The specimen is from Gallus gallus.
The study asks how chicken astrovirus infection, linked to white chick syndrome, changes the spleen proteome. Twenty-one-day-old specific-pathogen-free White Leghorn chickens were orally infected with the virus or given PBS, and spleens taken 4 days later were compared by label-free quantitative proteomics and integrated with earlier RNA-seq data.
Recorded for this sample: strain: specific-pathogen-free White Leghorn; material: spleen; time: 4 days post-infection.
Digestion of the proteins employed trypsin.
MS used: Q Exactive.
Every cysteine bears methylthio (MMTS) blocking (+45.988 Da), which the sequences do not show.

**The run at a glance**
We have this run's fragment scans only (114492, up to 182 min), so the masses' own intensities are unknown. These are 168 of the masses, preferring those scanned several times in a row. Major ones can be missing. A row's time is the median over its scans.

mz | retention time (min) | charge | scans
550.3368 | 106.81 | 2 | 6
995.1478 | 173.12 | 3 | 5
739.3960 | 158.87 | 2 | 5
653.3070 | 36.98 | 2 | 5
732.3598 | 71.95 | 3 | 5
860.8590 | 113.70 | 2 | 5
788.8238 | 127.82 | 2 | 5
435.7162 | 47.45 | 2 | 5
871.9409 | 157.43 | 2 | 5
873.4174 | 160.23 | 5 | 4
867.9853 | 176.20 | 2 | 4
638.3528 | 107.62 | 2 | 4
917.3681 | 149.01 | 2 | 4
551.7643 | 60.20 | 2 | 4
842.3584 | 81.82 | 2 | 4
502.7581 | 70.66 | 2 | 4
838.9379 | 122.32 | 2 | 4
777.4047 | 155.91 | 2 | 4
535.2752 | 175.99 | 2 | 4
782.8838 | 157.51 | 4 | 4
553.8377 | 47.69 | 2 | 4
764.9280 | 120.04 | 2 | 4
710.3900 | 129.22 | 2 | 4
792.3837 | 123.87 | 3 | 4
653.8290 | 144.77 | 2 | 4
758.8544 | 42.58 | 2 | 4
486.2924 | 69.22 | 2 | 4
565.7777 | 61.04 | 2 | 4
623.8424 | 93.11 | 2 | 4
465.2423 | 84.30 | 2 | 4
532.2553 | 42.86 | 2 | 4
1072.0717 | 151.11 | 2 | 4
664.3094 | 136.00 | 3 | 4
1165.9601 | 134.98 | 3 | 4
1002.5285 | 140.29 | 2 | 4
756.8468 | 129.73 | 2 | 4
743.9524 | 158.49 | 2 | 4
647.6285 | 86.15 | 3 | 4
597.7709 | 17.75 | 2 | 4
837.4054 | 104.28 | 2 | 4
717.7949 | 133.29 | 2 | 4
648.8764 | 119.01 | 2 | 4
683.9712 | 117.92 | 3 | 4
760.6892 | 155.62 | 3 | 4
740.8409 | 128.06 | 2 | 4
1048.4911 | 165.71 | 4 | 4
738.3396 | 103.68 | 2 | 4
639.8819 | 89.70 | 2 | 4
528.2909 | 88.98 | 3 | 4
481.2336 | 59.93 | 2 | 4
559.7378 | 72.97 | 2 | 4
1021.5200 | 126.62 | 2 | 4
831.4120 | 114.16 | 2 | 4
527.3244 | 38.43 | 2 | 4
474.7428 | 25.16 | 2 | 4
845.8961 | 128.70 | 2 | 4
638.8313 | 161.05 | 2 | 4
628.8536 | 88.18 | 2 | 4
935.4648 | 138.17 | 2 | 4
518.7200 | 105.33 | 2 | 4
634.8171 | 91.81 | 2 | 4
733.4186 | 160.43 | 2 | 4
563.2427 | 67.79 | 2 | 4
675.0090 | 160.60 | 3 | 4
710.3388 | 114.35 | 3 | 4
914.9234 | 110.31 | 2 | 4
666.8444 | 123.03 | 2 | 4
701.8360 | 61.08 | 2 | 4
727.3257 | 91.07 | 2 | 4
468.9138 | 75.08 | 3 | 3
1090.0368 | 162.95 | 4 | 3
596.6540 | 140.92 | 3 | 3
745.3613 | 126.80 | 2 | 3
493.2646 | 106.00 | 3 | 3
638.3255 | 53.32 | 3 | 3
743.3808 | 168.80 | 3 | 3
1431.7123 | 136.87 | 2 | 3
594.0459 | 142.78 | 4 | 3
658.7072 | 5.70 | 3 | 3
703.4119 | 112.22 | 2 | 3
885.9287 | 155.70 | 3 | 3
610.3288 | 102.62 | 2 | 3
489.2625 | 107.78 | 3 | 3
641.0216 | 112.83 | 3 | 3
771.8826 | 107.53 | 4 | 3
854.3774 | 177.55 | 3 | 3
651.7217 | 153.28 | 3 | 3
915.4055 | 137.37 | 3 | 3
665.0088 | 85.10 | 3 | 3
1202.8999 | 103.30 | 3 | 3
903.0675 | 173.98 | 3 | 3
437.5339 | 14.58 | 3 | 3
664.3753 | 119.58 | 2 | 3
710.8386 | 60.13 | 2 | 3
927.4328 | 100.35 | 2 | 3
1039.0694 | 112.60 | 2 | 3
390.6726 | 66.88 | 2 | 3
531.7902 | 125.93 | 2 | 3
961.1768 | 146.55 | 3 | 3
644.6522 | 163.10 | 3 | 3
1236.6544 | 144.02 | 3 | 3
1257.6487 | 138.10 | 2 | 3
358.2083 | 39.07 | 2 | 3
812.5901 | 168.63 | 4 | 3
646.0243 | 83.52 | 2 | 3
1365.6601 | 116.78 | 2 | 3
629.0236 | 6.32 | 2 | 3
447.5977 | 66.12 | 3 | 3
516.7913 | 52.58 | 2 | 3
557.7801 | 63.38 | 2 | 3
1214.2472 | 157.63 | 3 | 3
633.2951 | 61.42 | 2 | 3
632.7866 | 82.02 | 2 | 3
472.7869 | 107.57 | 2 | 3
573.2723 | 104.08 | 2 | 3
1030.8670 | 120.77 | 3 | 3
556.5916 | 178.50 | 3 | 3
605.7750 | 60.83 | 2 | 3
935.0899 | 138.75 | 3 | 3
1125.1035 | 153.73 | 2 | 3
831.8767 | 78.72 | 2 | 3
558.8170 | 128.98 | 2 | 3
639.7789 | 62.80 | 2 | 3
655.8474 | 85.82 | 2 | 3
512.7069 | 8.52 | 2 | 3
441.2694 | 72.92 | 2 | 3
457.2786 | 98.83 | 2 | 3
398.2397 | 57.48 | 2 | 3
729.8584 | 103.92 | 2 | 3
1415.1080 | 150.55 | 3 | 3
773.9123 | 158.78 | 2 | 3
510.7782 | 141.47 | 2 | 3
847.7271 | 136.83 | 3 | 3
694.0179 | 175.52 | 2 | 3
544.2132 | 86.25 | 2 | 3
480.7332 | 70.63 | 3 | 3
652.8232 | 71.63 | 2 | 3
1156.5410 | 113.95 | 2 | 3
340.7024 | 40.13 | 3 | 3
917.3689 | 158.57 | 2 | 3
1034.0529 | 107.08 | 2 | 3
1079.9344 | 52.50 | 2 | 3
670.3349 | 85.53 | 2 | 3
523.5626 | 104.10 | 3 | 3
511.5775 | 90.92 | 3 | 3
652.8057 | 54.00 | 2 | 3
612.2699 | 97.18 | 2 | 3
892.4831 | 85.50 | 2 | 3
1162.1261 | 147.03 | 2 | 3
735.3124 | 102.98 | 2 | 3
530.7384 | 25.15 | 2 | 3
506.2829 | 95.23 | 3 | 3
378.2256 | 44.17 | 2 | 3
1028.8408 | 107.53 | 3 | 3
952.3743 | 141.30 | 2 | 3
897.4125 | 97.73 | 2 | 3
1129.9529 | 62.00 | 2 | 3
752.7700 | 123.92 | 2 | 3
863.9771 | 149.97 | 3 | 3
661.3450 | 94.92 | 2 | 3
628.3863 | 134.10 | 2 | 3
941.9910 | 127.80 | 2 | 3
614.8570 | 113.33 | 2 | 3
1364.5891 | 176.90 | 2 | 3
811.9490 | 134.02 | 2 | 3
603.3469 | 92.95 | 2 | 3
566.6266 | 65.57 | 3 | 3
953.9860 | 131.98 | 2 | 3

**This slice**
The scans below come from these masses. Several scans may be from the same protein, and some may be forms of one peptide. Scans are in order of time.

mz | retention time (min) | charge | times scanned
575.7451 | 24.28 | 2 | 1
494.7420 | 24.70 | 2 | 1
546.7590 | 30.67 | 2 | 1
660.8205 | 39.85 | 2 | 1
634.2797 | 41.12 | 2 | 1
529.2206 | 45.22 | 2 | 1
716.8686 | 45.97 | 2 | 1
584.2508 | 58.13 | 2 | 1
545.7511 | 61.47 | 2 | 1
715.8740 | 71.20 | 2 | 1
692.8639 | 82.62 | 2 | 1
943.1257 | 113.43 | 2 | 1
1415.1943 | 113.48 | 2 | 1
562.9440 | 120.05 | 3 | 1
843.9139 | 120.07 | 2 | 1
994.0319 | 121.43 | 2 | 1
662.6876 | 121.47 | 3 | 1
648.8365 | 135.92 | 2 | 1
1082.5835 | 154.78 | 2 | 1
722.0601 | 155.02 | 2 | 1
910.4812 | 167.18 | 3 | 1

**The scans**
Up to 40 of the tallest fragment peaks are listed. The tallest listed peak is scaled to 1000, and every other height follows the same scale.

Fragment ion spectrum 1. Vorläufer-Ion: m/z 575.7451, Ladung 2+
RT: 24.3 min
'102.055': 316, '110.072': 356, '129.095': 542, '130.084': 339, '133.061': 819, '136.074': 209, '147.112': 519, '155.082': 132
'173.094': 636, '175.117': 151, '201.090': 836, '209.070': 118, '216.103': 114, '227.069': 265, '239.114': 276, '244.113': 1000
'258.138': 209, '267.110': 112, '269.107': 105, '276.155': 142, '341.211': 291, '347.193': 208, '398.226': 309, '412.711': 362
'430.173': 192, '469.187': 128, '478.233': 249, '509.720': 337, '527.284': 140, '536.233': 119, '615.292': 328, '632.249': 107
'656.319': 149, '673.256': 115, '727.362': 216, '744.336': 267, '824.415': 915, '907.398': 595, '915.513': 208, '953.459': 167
Top candidate: DQYEHMAEK (very strong)
Source protein: Keratin, type I cytoskeletal 19 (KRT19, O93256) (or a close relative)
Assignments:
147.112 → y1
276.155 → y2
347.193 → y3
478.233 → y4
615.292 → y5
744.336 → y6
907.398 → y7
673.256 → b5
130.084 → y1-NH3
509.720 → y8-NH3 2+
227.069 → b2-NH3
430.173 → YEH internal
469.187 → EHMA internal
102.055 → E immonium
110.072 → H immonium
136.074 → Y immonium

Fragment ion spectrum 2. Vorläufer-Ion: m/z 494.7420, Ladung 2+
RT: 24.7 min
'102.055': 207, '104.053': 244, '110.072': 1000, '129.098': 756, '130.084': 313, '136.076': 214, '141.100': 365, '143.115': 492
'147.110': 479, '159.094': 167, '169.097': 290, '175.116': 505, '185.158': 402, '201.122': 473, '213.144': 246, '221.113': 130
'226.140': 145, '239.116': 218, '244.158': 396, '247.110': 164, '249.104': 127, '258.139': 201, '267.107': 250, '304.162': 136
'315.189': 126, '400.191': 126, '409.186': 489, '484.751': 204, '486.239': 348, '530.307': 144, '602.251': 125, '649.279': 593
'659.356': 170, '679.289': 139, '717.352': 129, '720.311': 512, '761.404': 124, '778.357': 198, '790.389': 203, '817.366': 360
Top candidate: GIPASEEER via the M+1 peak (very strong)
Source protein: Activator of 90 kDa heat shock protein ATPase homolog 1 (AHSA1, E1C123)
Assignments:
175.116 → y1
304.162 → y2
649.279 → y5
720.311 → y6
817.366 → y7
409.186 → y7 2+
400.191 → y7-H2O 2+
143.115 → a2
102.055 → E immonium

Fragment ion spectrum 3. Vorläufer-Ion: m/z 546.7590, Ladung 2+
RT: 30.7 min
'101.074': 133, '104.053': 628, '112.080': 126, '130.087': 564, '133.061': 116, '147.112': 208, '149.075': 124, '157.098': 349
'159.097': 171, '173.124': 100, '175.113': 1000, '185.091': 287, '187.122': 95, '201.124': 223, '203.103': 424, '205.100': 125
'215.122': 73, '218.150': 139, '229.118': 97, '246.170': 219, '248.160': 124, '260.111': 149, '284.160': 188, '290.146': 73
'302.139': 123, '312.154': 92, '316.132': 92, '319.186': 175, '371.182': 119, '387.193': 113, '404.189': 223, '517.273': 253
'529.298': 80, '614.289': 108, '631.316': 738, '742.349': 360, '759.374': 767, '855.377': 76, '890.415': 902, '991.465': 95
Top candidate: TTMQNLNDR (very strong)
Source protein: Keratin, type I cytoskeletal 19 (KRT19, O93256) (or a close relative)
Assignments:
290.146 → y2
404.189 → y3
517.273 → y4
631.316 → y5
759.374 → y6
890.415 → y7
991.465 → y8
203.103 → b2
614.289 → y5-NH3
742.349 → y6-NH3
371.182 → y6-H2O 2+
185.091 → b2-H2O
316.132 → b3-H2O
104.053 → M immonium

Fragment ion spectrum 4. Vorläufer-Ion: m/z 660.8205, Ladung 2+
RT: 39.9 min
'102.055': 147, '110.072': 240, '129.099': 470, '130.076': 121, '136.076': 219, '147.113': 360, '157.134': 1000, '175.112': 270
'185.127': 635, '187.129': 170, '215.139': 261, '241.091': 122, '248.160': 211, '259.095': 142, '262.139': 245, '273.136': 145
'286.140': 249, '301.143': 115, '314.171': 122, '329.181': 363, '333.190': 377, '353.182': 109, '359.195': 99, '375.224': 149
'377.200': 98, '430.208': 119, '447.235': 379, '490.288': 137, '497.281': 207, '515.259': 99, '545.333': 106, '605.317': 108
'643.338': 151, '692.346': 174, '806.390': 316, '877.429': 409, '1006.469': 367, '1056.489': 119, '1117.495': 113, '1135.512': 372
Top candidate: ALEEANSDLETK via the M+1 peak (very strong)
Source protein: Keratin, type I cytoskeletal 19 (KRT19, O93256) (or a close relative)
Assignments:
147.113 → y1
248.160 → y2
377.200 → y3
490.288 → y4
605.317 → y5
692.346 → y6
806.390 → y7
877.429 → y8
1006.469 → y9
1135.512 → y10
185.127 → b2
314.171 → b3
359.195 → y3-H2O
430.208 → y8-H2O 2+
1117.495 → y10-H2O
157.134 → a2
259.095 → EE internal
102.055 → E immonium

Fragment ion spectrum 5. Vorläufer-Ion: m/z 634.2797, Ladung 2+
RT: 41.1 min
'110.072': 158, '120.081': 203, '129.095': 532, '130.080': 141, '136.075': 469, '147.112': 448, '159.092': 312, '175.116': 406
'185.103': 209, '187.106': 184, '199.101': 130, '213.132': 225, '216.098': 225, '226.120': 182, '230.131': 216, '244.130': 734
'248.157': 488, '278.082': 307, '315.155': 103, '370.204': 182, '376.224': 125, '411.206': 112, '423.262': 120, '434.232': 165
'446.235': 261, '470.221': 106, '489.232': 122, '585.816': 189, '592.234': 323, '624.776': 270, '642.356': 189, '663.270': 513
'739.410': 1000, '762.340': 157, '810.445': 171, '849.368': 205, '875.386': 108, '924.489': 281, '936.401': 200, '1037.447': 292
Top candidate: QTTSSVAGGPCGR via the M+1 peak (strong)
Source protein: Keratin, type I cytoskeletal 19 (KRT19, O93256) (or a close relative)
Assignments:
175.116 → y1
592.234 → y6
663.270 → y7
762.340 → y8
849.368 → y9
936.401 → y10
1037.447 → y11
624.776 → parent-H2O 2+

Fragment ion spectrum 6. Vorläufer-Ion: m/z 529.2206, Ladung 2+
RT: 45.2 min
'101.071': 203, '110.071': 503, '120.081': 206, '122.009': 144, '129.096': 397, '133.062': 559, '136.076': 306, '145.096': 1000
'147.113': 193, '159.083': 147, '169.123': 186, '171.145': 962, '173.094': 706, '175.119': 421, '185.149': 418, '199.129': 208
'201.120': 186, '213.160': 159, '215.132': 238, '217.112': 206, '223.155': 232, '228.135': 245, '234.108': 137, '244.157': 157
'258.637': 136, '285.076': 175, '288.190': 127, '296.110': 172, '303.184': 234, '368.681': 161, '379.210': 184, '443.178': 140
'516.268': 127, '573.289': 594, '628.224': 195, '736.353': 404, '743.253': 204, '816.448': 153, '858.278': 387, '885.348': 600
Top candidate: TACYGHFGR (very strong)
Source protein: S-adenosylmethionine synthase (MAT1A, E1C735)
Assignments:
175.119 → y1
379.210 → y3
516.268 → y4
258.637 → y4 2+
573.289 → y5
736.353 → y6
368.681 → y6 2+
885.348 → y7
443.178 → y7 2+
173.094 → b2
145.096 → a2
110.071 → H immonium
120.081 → F immonium
136.076 → Y immonium

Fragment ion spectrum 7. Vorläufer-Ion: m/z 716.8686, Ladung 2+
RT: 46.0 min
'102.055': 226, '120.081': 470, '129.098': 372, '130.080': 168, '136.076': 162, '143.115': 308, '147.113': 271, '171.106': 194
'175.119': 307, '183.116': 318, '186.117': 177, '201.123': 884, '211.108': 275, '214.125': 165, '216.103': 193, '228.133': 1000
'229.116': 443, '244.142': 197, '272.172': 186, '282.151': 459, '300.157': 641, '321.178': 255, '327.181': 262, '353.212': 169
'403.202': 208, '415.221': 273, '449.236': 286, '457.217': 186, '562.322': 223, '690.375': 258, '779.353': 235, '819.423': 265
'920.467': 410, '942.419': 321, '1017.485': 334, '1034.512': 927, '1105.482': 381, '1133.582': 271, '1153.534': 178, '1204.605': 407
Top candidate: EVAVNTEQLQSSK (very strong)
Source protein: a variant or close relative of Keratin, type I cytoskeletal 19 (KRT19, O93256)
Assignments:
147.113 → y1
321.178 → y3
449.236 → y4
562.322 → y5
690.375 → y6
819.423 → y7
920.467 → y8
1034.512 → y9
1133.582 → y10
1204.605 → y11
229.116 → b2
300.157 → b3
1017.485 → y9-NH3
211.108 → b2-H2O
102.055 → a1
201.123 → a2

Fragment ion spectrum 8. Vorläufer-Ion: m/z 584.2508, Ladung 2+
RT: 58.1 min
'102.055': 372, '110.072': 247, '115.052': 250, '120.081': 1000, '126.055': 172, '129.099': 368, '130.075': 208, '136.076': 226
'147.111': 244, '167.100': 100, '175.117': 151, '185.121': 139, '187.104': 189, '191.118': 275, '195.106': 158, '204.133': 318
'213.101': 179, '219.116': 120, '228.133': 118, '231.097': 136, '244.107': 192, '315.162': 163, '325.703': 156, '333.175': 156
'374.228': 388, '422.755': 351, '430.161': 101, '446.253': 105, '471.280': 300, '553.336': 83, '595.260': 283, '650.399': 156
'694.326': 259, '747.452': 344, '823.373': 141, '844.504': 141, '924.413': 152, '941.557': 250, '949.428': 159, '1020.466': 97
Top candidate: GGETEVCLEGK (strong)
Source protein: Activator of 90 kDa heat shock protein ATPase homolog 1 (AHSA1, E1C123)
Assignments:
147.111 → y1
204.133 → y2
333.175 → y3
446.253 → y4
595.260 → y5
694.326 → y6
823.373 → y7
924.413 → y8
115.052 → b2
315.162 → y3-H2O
102.055 → E immonium

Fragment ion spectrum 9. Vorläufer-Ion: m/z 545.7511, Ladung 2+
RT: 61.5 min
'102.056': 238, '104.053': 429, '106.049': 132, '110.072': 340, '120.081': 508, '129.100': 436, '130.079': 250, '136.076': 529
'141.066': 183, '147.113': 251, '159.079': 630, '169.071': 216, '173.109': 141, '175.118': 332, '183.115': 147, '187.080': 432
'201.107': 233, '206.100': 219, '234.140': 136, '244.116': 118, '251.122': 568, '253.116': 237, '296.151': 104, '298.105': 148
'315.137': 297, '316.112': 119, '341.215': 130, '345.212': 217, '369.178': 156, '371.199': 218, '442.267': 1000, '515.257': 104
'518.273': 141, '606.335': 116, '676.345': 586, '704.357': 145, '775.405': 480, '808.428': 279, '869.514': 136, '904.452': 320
Top candidate: DAEAWFHSK (very strong)
Source protein: Keratin, type I cytoskeletal 19 (KRT19, O93256) (or a close relative)
Assignments:
147.113 → y1
234.140 → y2
371.199 → y3
518.273 → y4
704.357 → y5
316.112 → b3
251.122 → y4-NH3 2+
298.105 → b3-H2O
159.079 → a2
102.056 → E immonium
110.072 → H immonium
120.081 → F immonium

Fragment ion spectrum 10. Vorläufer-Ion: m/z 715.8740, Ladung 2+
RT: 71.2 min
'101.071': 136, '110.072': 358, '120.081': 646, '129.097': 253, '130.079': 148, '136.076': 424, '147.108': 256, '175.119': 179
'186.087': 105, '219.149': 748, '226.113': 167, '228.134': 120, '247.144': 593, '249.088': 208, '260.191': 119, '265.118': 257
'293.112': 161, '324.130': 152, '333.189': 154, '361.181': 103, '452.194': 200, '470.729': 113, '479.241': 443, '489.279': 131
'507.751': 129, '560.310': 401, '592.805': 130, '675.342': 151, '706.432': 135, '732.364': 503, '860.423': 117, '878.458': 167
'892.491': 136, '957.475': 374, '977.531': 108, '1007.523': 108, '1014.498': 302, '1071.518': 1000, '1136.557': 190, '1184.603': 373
Top candidate: FVIGGPQGDAGVTGR (very strong)
Source protein: S-adenosylmethionine synthase (MAT1A, E1C735)
Assignments:
175.119 → y1
333.189 → y3
489.279 → y5
560.310 → y6
675.342 → y7
732.364 → y8
860.423 → y9
957.475 → y10
479.241 → y10 2+
1014.498 → y11
507.751 → y11 2+
1071.518 → y12
1184.603 → y13
592.805 → y13 2+
247.144 → b2
470.729 → y10-NH3 2+
219.149 → a2
186.087 → QG internal
228.134 → IGG internal
101.071 → Q immonium
120.081 → F immonium

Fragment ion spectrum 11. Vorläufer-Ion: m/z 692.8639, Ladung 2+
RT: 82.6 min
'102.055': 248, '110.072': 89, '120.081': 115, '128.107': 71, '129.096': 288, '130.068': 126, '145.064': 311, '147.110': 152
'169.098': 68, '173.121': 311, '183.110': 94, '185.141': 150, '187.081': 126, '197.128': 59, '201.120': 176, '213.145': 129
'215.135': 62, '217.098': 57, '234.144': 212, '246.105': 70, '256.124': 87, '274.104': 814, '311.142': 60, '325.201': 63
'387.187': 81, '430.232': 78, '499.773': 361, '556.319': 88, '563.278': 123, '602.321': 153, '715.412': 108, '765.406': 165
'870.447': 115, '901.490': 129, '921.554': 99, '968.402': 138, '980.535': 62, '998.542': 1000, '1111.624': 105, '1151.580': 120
Top candidate: SGELPWLRPDSK (very strong)
Source protein: S-adenosylmethionine synthase (MAT1A, E1C735)
Assignments:
147.110 → y1
234.144 → y2
602.321 → y5
715.412 → y6
901.490 → y7
998.542 → y8
499.773 → y8 2+
1111.624 → y9
556.319 → y9 2+
274.104 → b3
387.187 → b4
1151.580 → b10
980.535 → y8-H2O
246.105 → a3
765.406 → PWLRPD internal
102.055 → E immonium

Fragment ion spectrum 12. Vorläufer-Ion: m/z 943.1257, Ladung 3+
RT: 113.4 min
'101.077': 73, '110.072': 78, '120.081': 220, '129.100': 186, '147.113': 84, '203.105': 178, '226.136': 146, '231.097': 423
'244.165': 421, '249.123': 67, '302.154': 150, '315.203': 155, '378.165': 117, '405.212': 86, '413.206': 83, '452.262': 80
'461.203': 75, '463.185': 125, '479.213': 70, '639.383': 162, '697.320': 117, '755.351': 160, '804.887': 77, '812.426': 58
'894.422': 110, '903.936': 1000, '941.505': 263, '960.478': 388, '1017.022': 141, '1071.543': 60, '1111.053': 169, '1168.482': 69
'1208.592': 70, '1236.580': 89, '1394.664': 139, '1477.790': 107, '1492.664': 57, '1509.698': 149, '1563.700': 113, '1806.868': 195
Top candidate: TEFTQGMILPTVN(deam)GEHMETAPQVAPK (very strong)
Source protein: Activator of 90 kDa heat shock protein ATPase homolog 1 (AHSA1, E1C123)
Assignments:
147.113 → y1
244.165 → y2
315.203 → y3
639.383 → y6
1071.543 → y10
1394.664 → y13
1509.698 → y14
755.351 → y14 2+
804.887 → y15 2+
1806.868 → y17
903.936 → y17 2+
960.478 → y18 2+
1017.022 → y19 2+
1111.053 → y21 2+
231.097 → b2
378.165 → b3
479.213 → b4
1492.664 → y14-NH3
461.203 → b4-H2O
203.105 → a2
249.123 → FT internal
302.154 → GMI internal
110.072 → H immonium
120.081 → F immonium

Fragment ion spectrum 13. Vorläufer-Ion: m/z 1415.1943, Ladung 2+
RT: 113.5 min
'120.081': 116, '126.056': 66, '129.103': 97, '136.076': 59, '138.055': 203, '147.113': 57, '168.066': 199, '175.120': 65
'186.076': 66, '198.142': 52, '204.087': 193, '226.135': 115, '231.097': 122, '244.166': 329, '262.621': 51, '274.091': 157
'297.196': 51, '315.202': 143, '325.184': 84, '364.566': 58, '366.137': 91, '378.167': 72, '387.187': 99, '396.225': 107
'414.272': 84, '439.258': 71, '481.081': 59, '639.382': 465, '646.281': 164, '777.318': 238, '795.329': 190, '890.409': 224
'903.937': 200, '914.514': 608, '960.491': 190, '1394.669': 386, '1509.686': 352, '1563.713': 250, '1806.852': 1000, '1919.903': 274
Top candidate: TEFTQGMILPTVN(deam)GEHMETAPQVAPK via the M+2 peak (strong)
Source protein: Activator of 90 kDa heat shock protein ATPase homolog 1 (AHSA1, E1C123)
Assignments:
147.113 → y1
244.166 → y2
315.202 → y3
414.272 → y4
639.382 → y6
1394.669 → y13
1509.686 → y14
1806.852 → y17
903.937 → y17 2+
960.491 → y18 2+
231.097 → b2
378.167 → b3
795.329 → b7
129.103 → y1-H2O
646.281 → b6-H2O
777.318 → b7-H2O
890.409 → b8-H2O
325.184 → PQV internal
396.225 → APQV internal
120.081 → F immonium

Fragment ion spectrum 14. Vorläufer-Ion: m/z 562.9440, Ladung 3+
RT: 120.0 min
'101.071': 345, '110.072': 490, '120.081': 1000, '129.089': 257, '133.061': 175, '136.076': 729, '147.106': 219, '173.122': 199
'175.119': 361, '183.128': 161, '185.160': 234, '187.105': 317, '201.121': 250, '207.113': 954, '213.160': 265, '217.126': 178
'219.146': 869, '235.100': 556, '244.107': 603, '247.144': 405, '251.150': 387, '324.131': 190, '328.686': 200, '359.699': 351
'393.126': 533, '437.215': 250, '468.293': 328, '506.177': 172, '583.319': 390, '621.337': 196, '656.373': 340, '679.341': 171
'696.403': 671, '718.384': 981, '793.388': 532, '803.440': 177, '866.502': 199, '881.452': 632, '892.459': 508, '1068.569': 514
Top candidate: ICDQISDAVLDAHLK (strong)
Source protein: S-adenosylmethionine synthase (MAT1A, E1C735)
Assignments:
468.293 → y4
583.319 → y5
696.403 → y6
866.502 → y8
1068.569 → y10
506.177 → b4
101.071 → Q immonium
110.072 → H immonium

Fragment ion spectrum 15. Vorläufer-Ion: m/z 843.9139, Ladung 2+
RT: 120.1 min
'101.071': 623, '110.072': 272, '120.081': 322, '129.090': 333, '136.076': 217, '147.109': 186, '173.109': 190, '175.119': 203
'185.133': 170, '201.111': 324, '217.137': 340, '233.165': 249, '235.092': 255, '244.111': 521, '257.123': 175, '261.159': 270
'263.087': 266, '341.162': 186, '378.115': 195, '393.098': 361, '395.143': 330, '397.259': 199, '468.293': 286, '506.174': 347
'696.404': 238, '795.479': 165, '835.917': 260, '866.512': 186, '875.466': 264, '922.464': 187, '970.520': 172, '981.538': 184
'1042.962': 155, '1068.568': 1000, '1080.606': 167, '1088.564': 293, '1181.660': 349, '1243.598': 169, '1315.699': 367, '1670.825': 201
The same neutral mass as scan 14, in a different charge state and at about the same time. Recurring here: that scan's b4, y4, y6, y8 and y10.
Top candidate: ICDQISDAVLDAHLK (very strong)
Source protein: S-adenosylmethionine synthase (MAT1A, E1C735)
Assignments:
397.259 → y3
468.293 → y4
696.404 → y6
795.479 → y7
866.512 → y8
981.538 → y9
1068.568 → y10
1181.660 → y11
263.087 → b2
378.115 → b3
506.174 → b4
235.092 → a2
101.071 → Q immonium
110.072 → H immonium

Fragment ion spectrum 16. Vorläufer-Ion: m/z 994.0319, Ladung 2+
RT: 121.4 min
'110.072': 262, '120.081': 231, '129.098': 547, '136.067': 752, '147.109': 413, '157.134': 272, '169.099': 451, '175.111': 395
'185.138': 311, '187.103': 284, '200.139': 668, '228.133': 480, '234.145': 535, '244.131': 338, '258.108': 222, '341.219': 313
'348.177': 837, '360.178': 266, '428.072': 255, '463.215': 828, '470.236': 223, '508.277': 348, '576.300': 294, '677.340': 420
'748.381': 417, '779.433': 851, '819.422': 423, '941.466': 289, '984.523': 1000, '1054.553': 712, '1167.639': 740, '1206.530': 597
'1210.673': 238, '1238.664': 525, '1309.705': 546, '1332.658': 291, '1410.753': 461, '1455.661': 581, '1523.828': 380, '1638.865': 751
Top candidate: AIEDLRDQILAATIDNSK via the M+1 peak (very strong)
Source protein: Keratin, type I cytoskeletal 19 (KRT19, O93256) (or a close relative)
Assignments:
234.145 → y2
463.215 → y4
576.300 → y5
677.340 → y6
748.381 → y7
819.422 → y8
779.433 → y14 2+
941.466 → b8
1054.553 → b9
1167.639 → b10
1238.664 → b11
1309.705 → b12
1410.753 → b13
1523.828 → b14
1638.865 → b15
157.134 → a2
1210.673 → a11
984.523 → parent-H2O 2+

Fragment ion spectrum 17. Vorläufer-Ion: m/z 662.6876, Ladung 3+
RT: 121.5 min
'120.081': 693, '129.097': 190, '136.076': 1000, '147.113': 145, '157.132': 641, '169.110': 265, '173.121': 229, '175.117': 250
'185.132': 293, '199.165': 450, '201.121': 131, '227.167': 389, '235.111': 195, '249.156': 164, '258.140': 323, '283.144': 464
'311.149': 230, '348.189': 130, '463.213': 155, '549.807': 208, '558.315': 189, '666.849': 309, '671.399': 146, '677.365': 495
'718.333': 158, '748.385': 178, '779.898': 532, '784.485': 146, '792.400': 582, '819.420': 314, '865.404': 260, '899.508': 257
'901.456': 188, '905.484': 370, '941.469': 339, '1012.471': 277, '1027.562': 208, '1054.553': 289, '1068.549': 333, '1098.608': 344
Top candidate: AIEDLRDQILAATIDNSK (strong)
Source protein: Keratin, type I cytoskeletal 19 (KRT19, O93256) (or a close relative)
Assignments:
147.113 → y1
348.189 → y3
463.213 → y4
748.385 → y7
819.420 → y8
941.469 → b8
1054.553 → b9
157.132 → a2

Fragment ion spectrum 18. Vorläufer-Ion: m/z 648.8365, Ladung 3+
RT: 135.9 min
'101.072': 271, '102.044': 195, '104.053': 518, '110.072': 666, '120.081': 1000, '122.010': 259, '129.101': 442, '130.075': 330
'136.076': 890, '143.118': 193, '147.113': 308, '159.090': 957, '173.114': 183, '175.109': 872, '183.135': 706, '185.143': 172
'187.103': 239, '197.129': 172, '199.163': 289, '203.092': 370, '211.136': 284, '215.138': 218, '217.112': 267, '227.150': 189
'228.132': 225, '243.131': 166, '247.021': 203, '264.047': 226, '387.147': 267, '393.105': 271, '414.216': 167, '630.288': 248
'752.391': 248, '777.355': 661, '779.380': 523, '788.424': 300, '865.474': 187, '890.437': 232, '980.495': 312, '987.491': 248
Top candidate: none found

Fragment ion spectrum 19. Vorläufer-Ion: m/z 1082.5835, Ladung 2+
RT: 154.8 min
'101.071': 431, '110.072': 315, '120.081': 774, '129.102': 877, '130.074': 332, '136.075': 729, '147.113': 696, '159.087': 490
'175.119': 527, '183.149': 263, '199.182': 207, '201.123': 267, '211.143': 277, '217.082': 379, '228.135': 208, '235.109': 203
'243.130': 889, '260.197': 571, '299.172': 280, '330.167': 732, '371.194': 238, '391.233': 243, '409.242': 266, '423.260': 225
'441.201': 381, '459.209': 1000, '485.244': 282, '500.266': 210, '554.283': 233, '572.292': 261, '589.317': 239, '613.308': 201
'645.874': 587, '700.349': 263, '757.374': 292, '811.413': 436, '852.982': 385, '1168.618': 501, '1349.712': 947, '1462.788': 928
Top candidate: TDLELQIENLKEELAYLK via the M+2 peak (very strong)
Source protein: Keratin, type I cytoskeletal 19 (KRT19, O93256) (or a close relative)
Assignments:
147.113 → y1
260.197 → y2
423.260 → y3
217.082 → b2
330.167 → b3
459.209 → b4
572.292 → b5
700.349 → b6
129.102 → y1-H2O
441.201 → b4-H2O
554.283 → b5-H2O
228.135 → NL internal
235.109 → AY internal
371.194 → ELQ internal
101.071 → Q immonium
136.075 → Y immonium

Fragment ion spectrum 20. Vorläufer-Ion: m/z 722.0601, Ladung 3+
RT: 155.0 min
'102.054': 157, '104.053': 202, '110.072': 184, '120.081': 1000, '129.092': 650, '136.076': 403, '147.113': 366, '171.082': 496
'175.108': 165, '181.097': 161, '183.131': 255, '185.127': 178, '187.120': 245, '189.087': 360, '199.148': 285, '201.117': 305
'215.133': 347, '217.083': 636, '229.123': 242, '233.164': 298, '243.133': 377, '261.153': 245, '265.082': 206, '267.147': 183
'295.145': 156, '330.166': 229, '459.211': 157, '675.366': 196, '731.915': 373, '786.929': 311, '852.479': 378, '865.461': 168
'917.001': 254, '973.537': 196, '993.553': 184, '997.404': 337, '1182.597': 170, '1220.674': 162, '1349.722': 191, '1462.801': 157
Top candidate: TDLELQIENLKEELAYLK via the M+2 peak (very strong)
Source protein: Keratin, type I cytoskeletal 19 (KRT19, O93256) (or a close relative)
Assignments:
147.113 → y1
865.461 → y7
993.553 → y8
1220.674 → y10
1349.722 → y11
675.366 → y11 2+
1462.801 → y12
731.915 → y12 2+
852.479 → y14 2+
917.001 → y15 2+
973.537 → y16 2+
217.083 → b2
330.166 → b3
459.211 → b4
786.929 → y13-H2O 2+
189.087 → a2
185.127 → LA internal
243.133 → LE internal
102.054 → E immonium
136.076 → Y immonium

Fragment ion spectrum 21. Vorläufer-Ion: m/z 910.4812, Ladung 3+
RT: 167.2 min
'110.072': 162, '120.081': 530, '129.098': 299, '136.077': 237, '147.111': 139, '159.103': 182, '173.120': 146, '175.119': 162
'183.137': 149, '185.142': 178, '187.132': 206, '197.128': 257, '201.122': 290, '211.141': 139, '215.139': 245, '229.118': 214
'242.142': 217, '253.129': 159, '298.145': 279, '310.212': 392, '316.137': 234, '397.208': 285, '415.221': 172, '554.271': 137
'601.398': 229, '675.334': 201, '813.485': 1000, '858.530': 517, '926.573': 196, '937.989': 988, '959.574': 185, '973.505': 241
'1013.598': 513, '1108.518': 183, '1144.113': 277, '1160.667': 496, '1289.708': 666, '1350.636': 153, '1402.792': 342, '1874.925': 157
Top candidate: QILDWHFANLEFANATPLSTLSLK (weak)
Source protein: Lysine-specific histone demethylase (KDM1A, A0A8V0YNA1), if the peptide is right
Assignments:
147.111 → y1
858.530 → y8
959.574 → y9
397.208 → b6 2+
1013.598 → y10-NH3
1108.518 → b9-NH3
554.271 → b9-H2O 2+
1350.636 → b11-NH3
675.334 → b11-H2O 2+
110.072 → H immonium
120.081 → F immonium
Further peaks fit a co-eluting peptide: LDSVIEFSIPDSLLIR (2+, m/z 909.01): y1 175.119, b2 229.118, b4 415.221, y7 813.485, y8 926.573, y10 1160.667, y11 1289.708, y12 1402.792

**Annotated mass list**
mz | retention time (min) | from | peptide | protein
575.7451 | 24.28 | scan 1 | DQYEHMAEK | KRT19 (or a close relative)
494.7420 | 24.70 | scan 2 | GIPASEEER via the M+1 peak | AHSA1
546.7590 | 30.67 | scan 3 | TTMQNLNDR | KRT19 (or a close relative)
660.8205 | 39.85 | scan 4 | ALEEANSDLETK via the M+1 peak | KRT19 (or a close relative)
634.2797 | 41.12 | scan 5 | QTTSSVAGGPCGR via the M+1 peak | KRT19 (or a close relative)
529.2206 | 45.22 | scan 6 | TACYGHFGR | MAT1A
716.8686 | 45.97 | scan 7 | EVAVNTEQLQSSK | a variant or close relative of KRT19
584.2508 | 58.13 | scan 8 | GGETEVCLEGK | AHSA1
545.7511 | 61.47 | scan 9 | DAEAWFHSK | KRT19 (or a close relative)
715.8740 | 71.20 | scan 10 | FVIGGPQGDAGVTGR | MAT1A
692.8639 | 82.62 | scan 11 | SGELPWLRPDSK | MAT1A
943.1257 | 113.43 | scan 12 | TEFTQGMILPTVN(deam)GEHMETAPQVAPK | AHSA1
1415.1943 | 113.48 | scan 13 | TEFTQGMILPTVN(deam)GEHMETAPQVAPK via the M+2 peak | AHSA1
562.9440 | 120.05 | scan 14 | ICDQISDAVLDAHLK | MAT1A
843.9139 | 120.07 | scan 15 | ICDQISDAVLDAHLK | MAT1A
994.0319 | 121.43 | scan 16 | AIEDLRDQILAATIDNSK via the M+1 peak | KRT19 (or a close relative)
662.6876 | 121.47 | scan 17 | AIEDLRDQILAATIDNSK | KRT19 (or a close relative)
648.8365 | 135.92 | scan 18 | unassigned | -
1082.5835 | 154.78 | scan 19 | TDLELQIENLKEELAYLK via the M+2 peak | KRT19 (or a close relative)
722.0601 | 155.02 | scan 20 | TDLELQIENLKEELAYLK via the M+2 peak | KRT19 (or a close relative)
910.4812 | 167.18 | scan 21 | QILDWHFANLEFANATPLSTLSLK (uncertain) | KDM1A, if the peptide is right

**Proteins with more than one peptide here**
- Scans 1, 3, 4, 5, 7, 9, 16, 17, 19 and 20: 8 peptides of Keratin, type I cytoskeletal 19 (KRT19, O93256) or of its close relatives.
- Scans 2, 8, 12 and 13: 3 peptides of Activator of 90 kDa heat shock protein ATPase homolog 1 (AHSA1, E1C123). These scans cover residues 157-182 and 297-316 of its 340 residues.
- Scans 6, 10, 11, 14 and 15: 4 peptides of S-adenosylmethionine synthase (MAT1A, E1C735). These scans cover residues 34-48, 171-182, 251-265 and 375-383 of its 396 residues.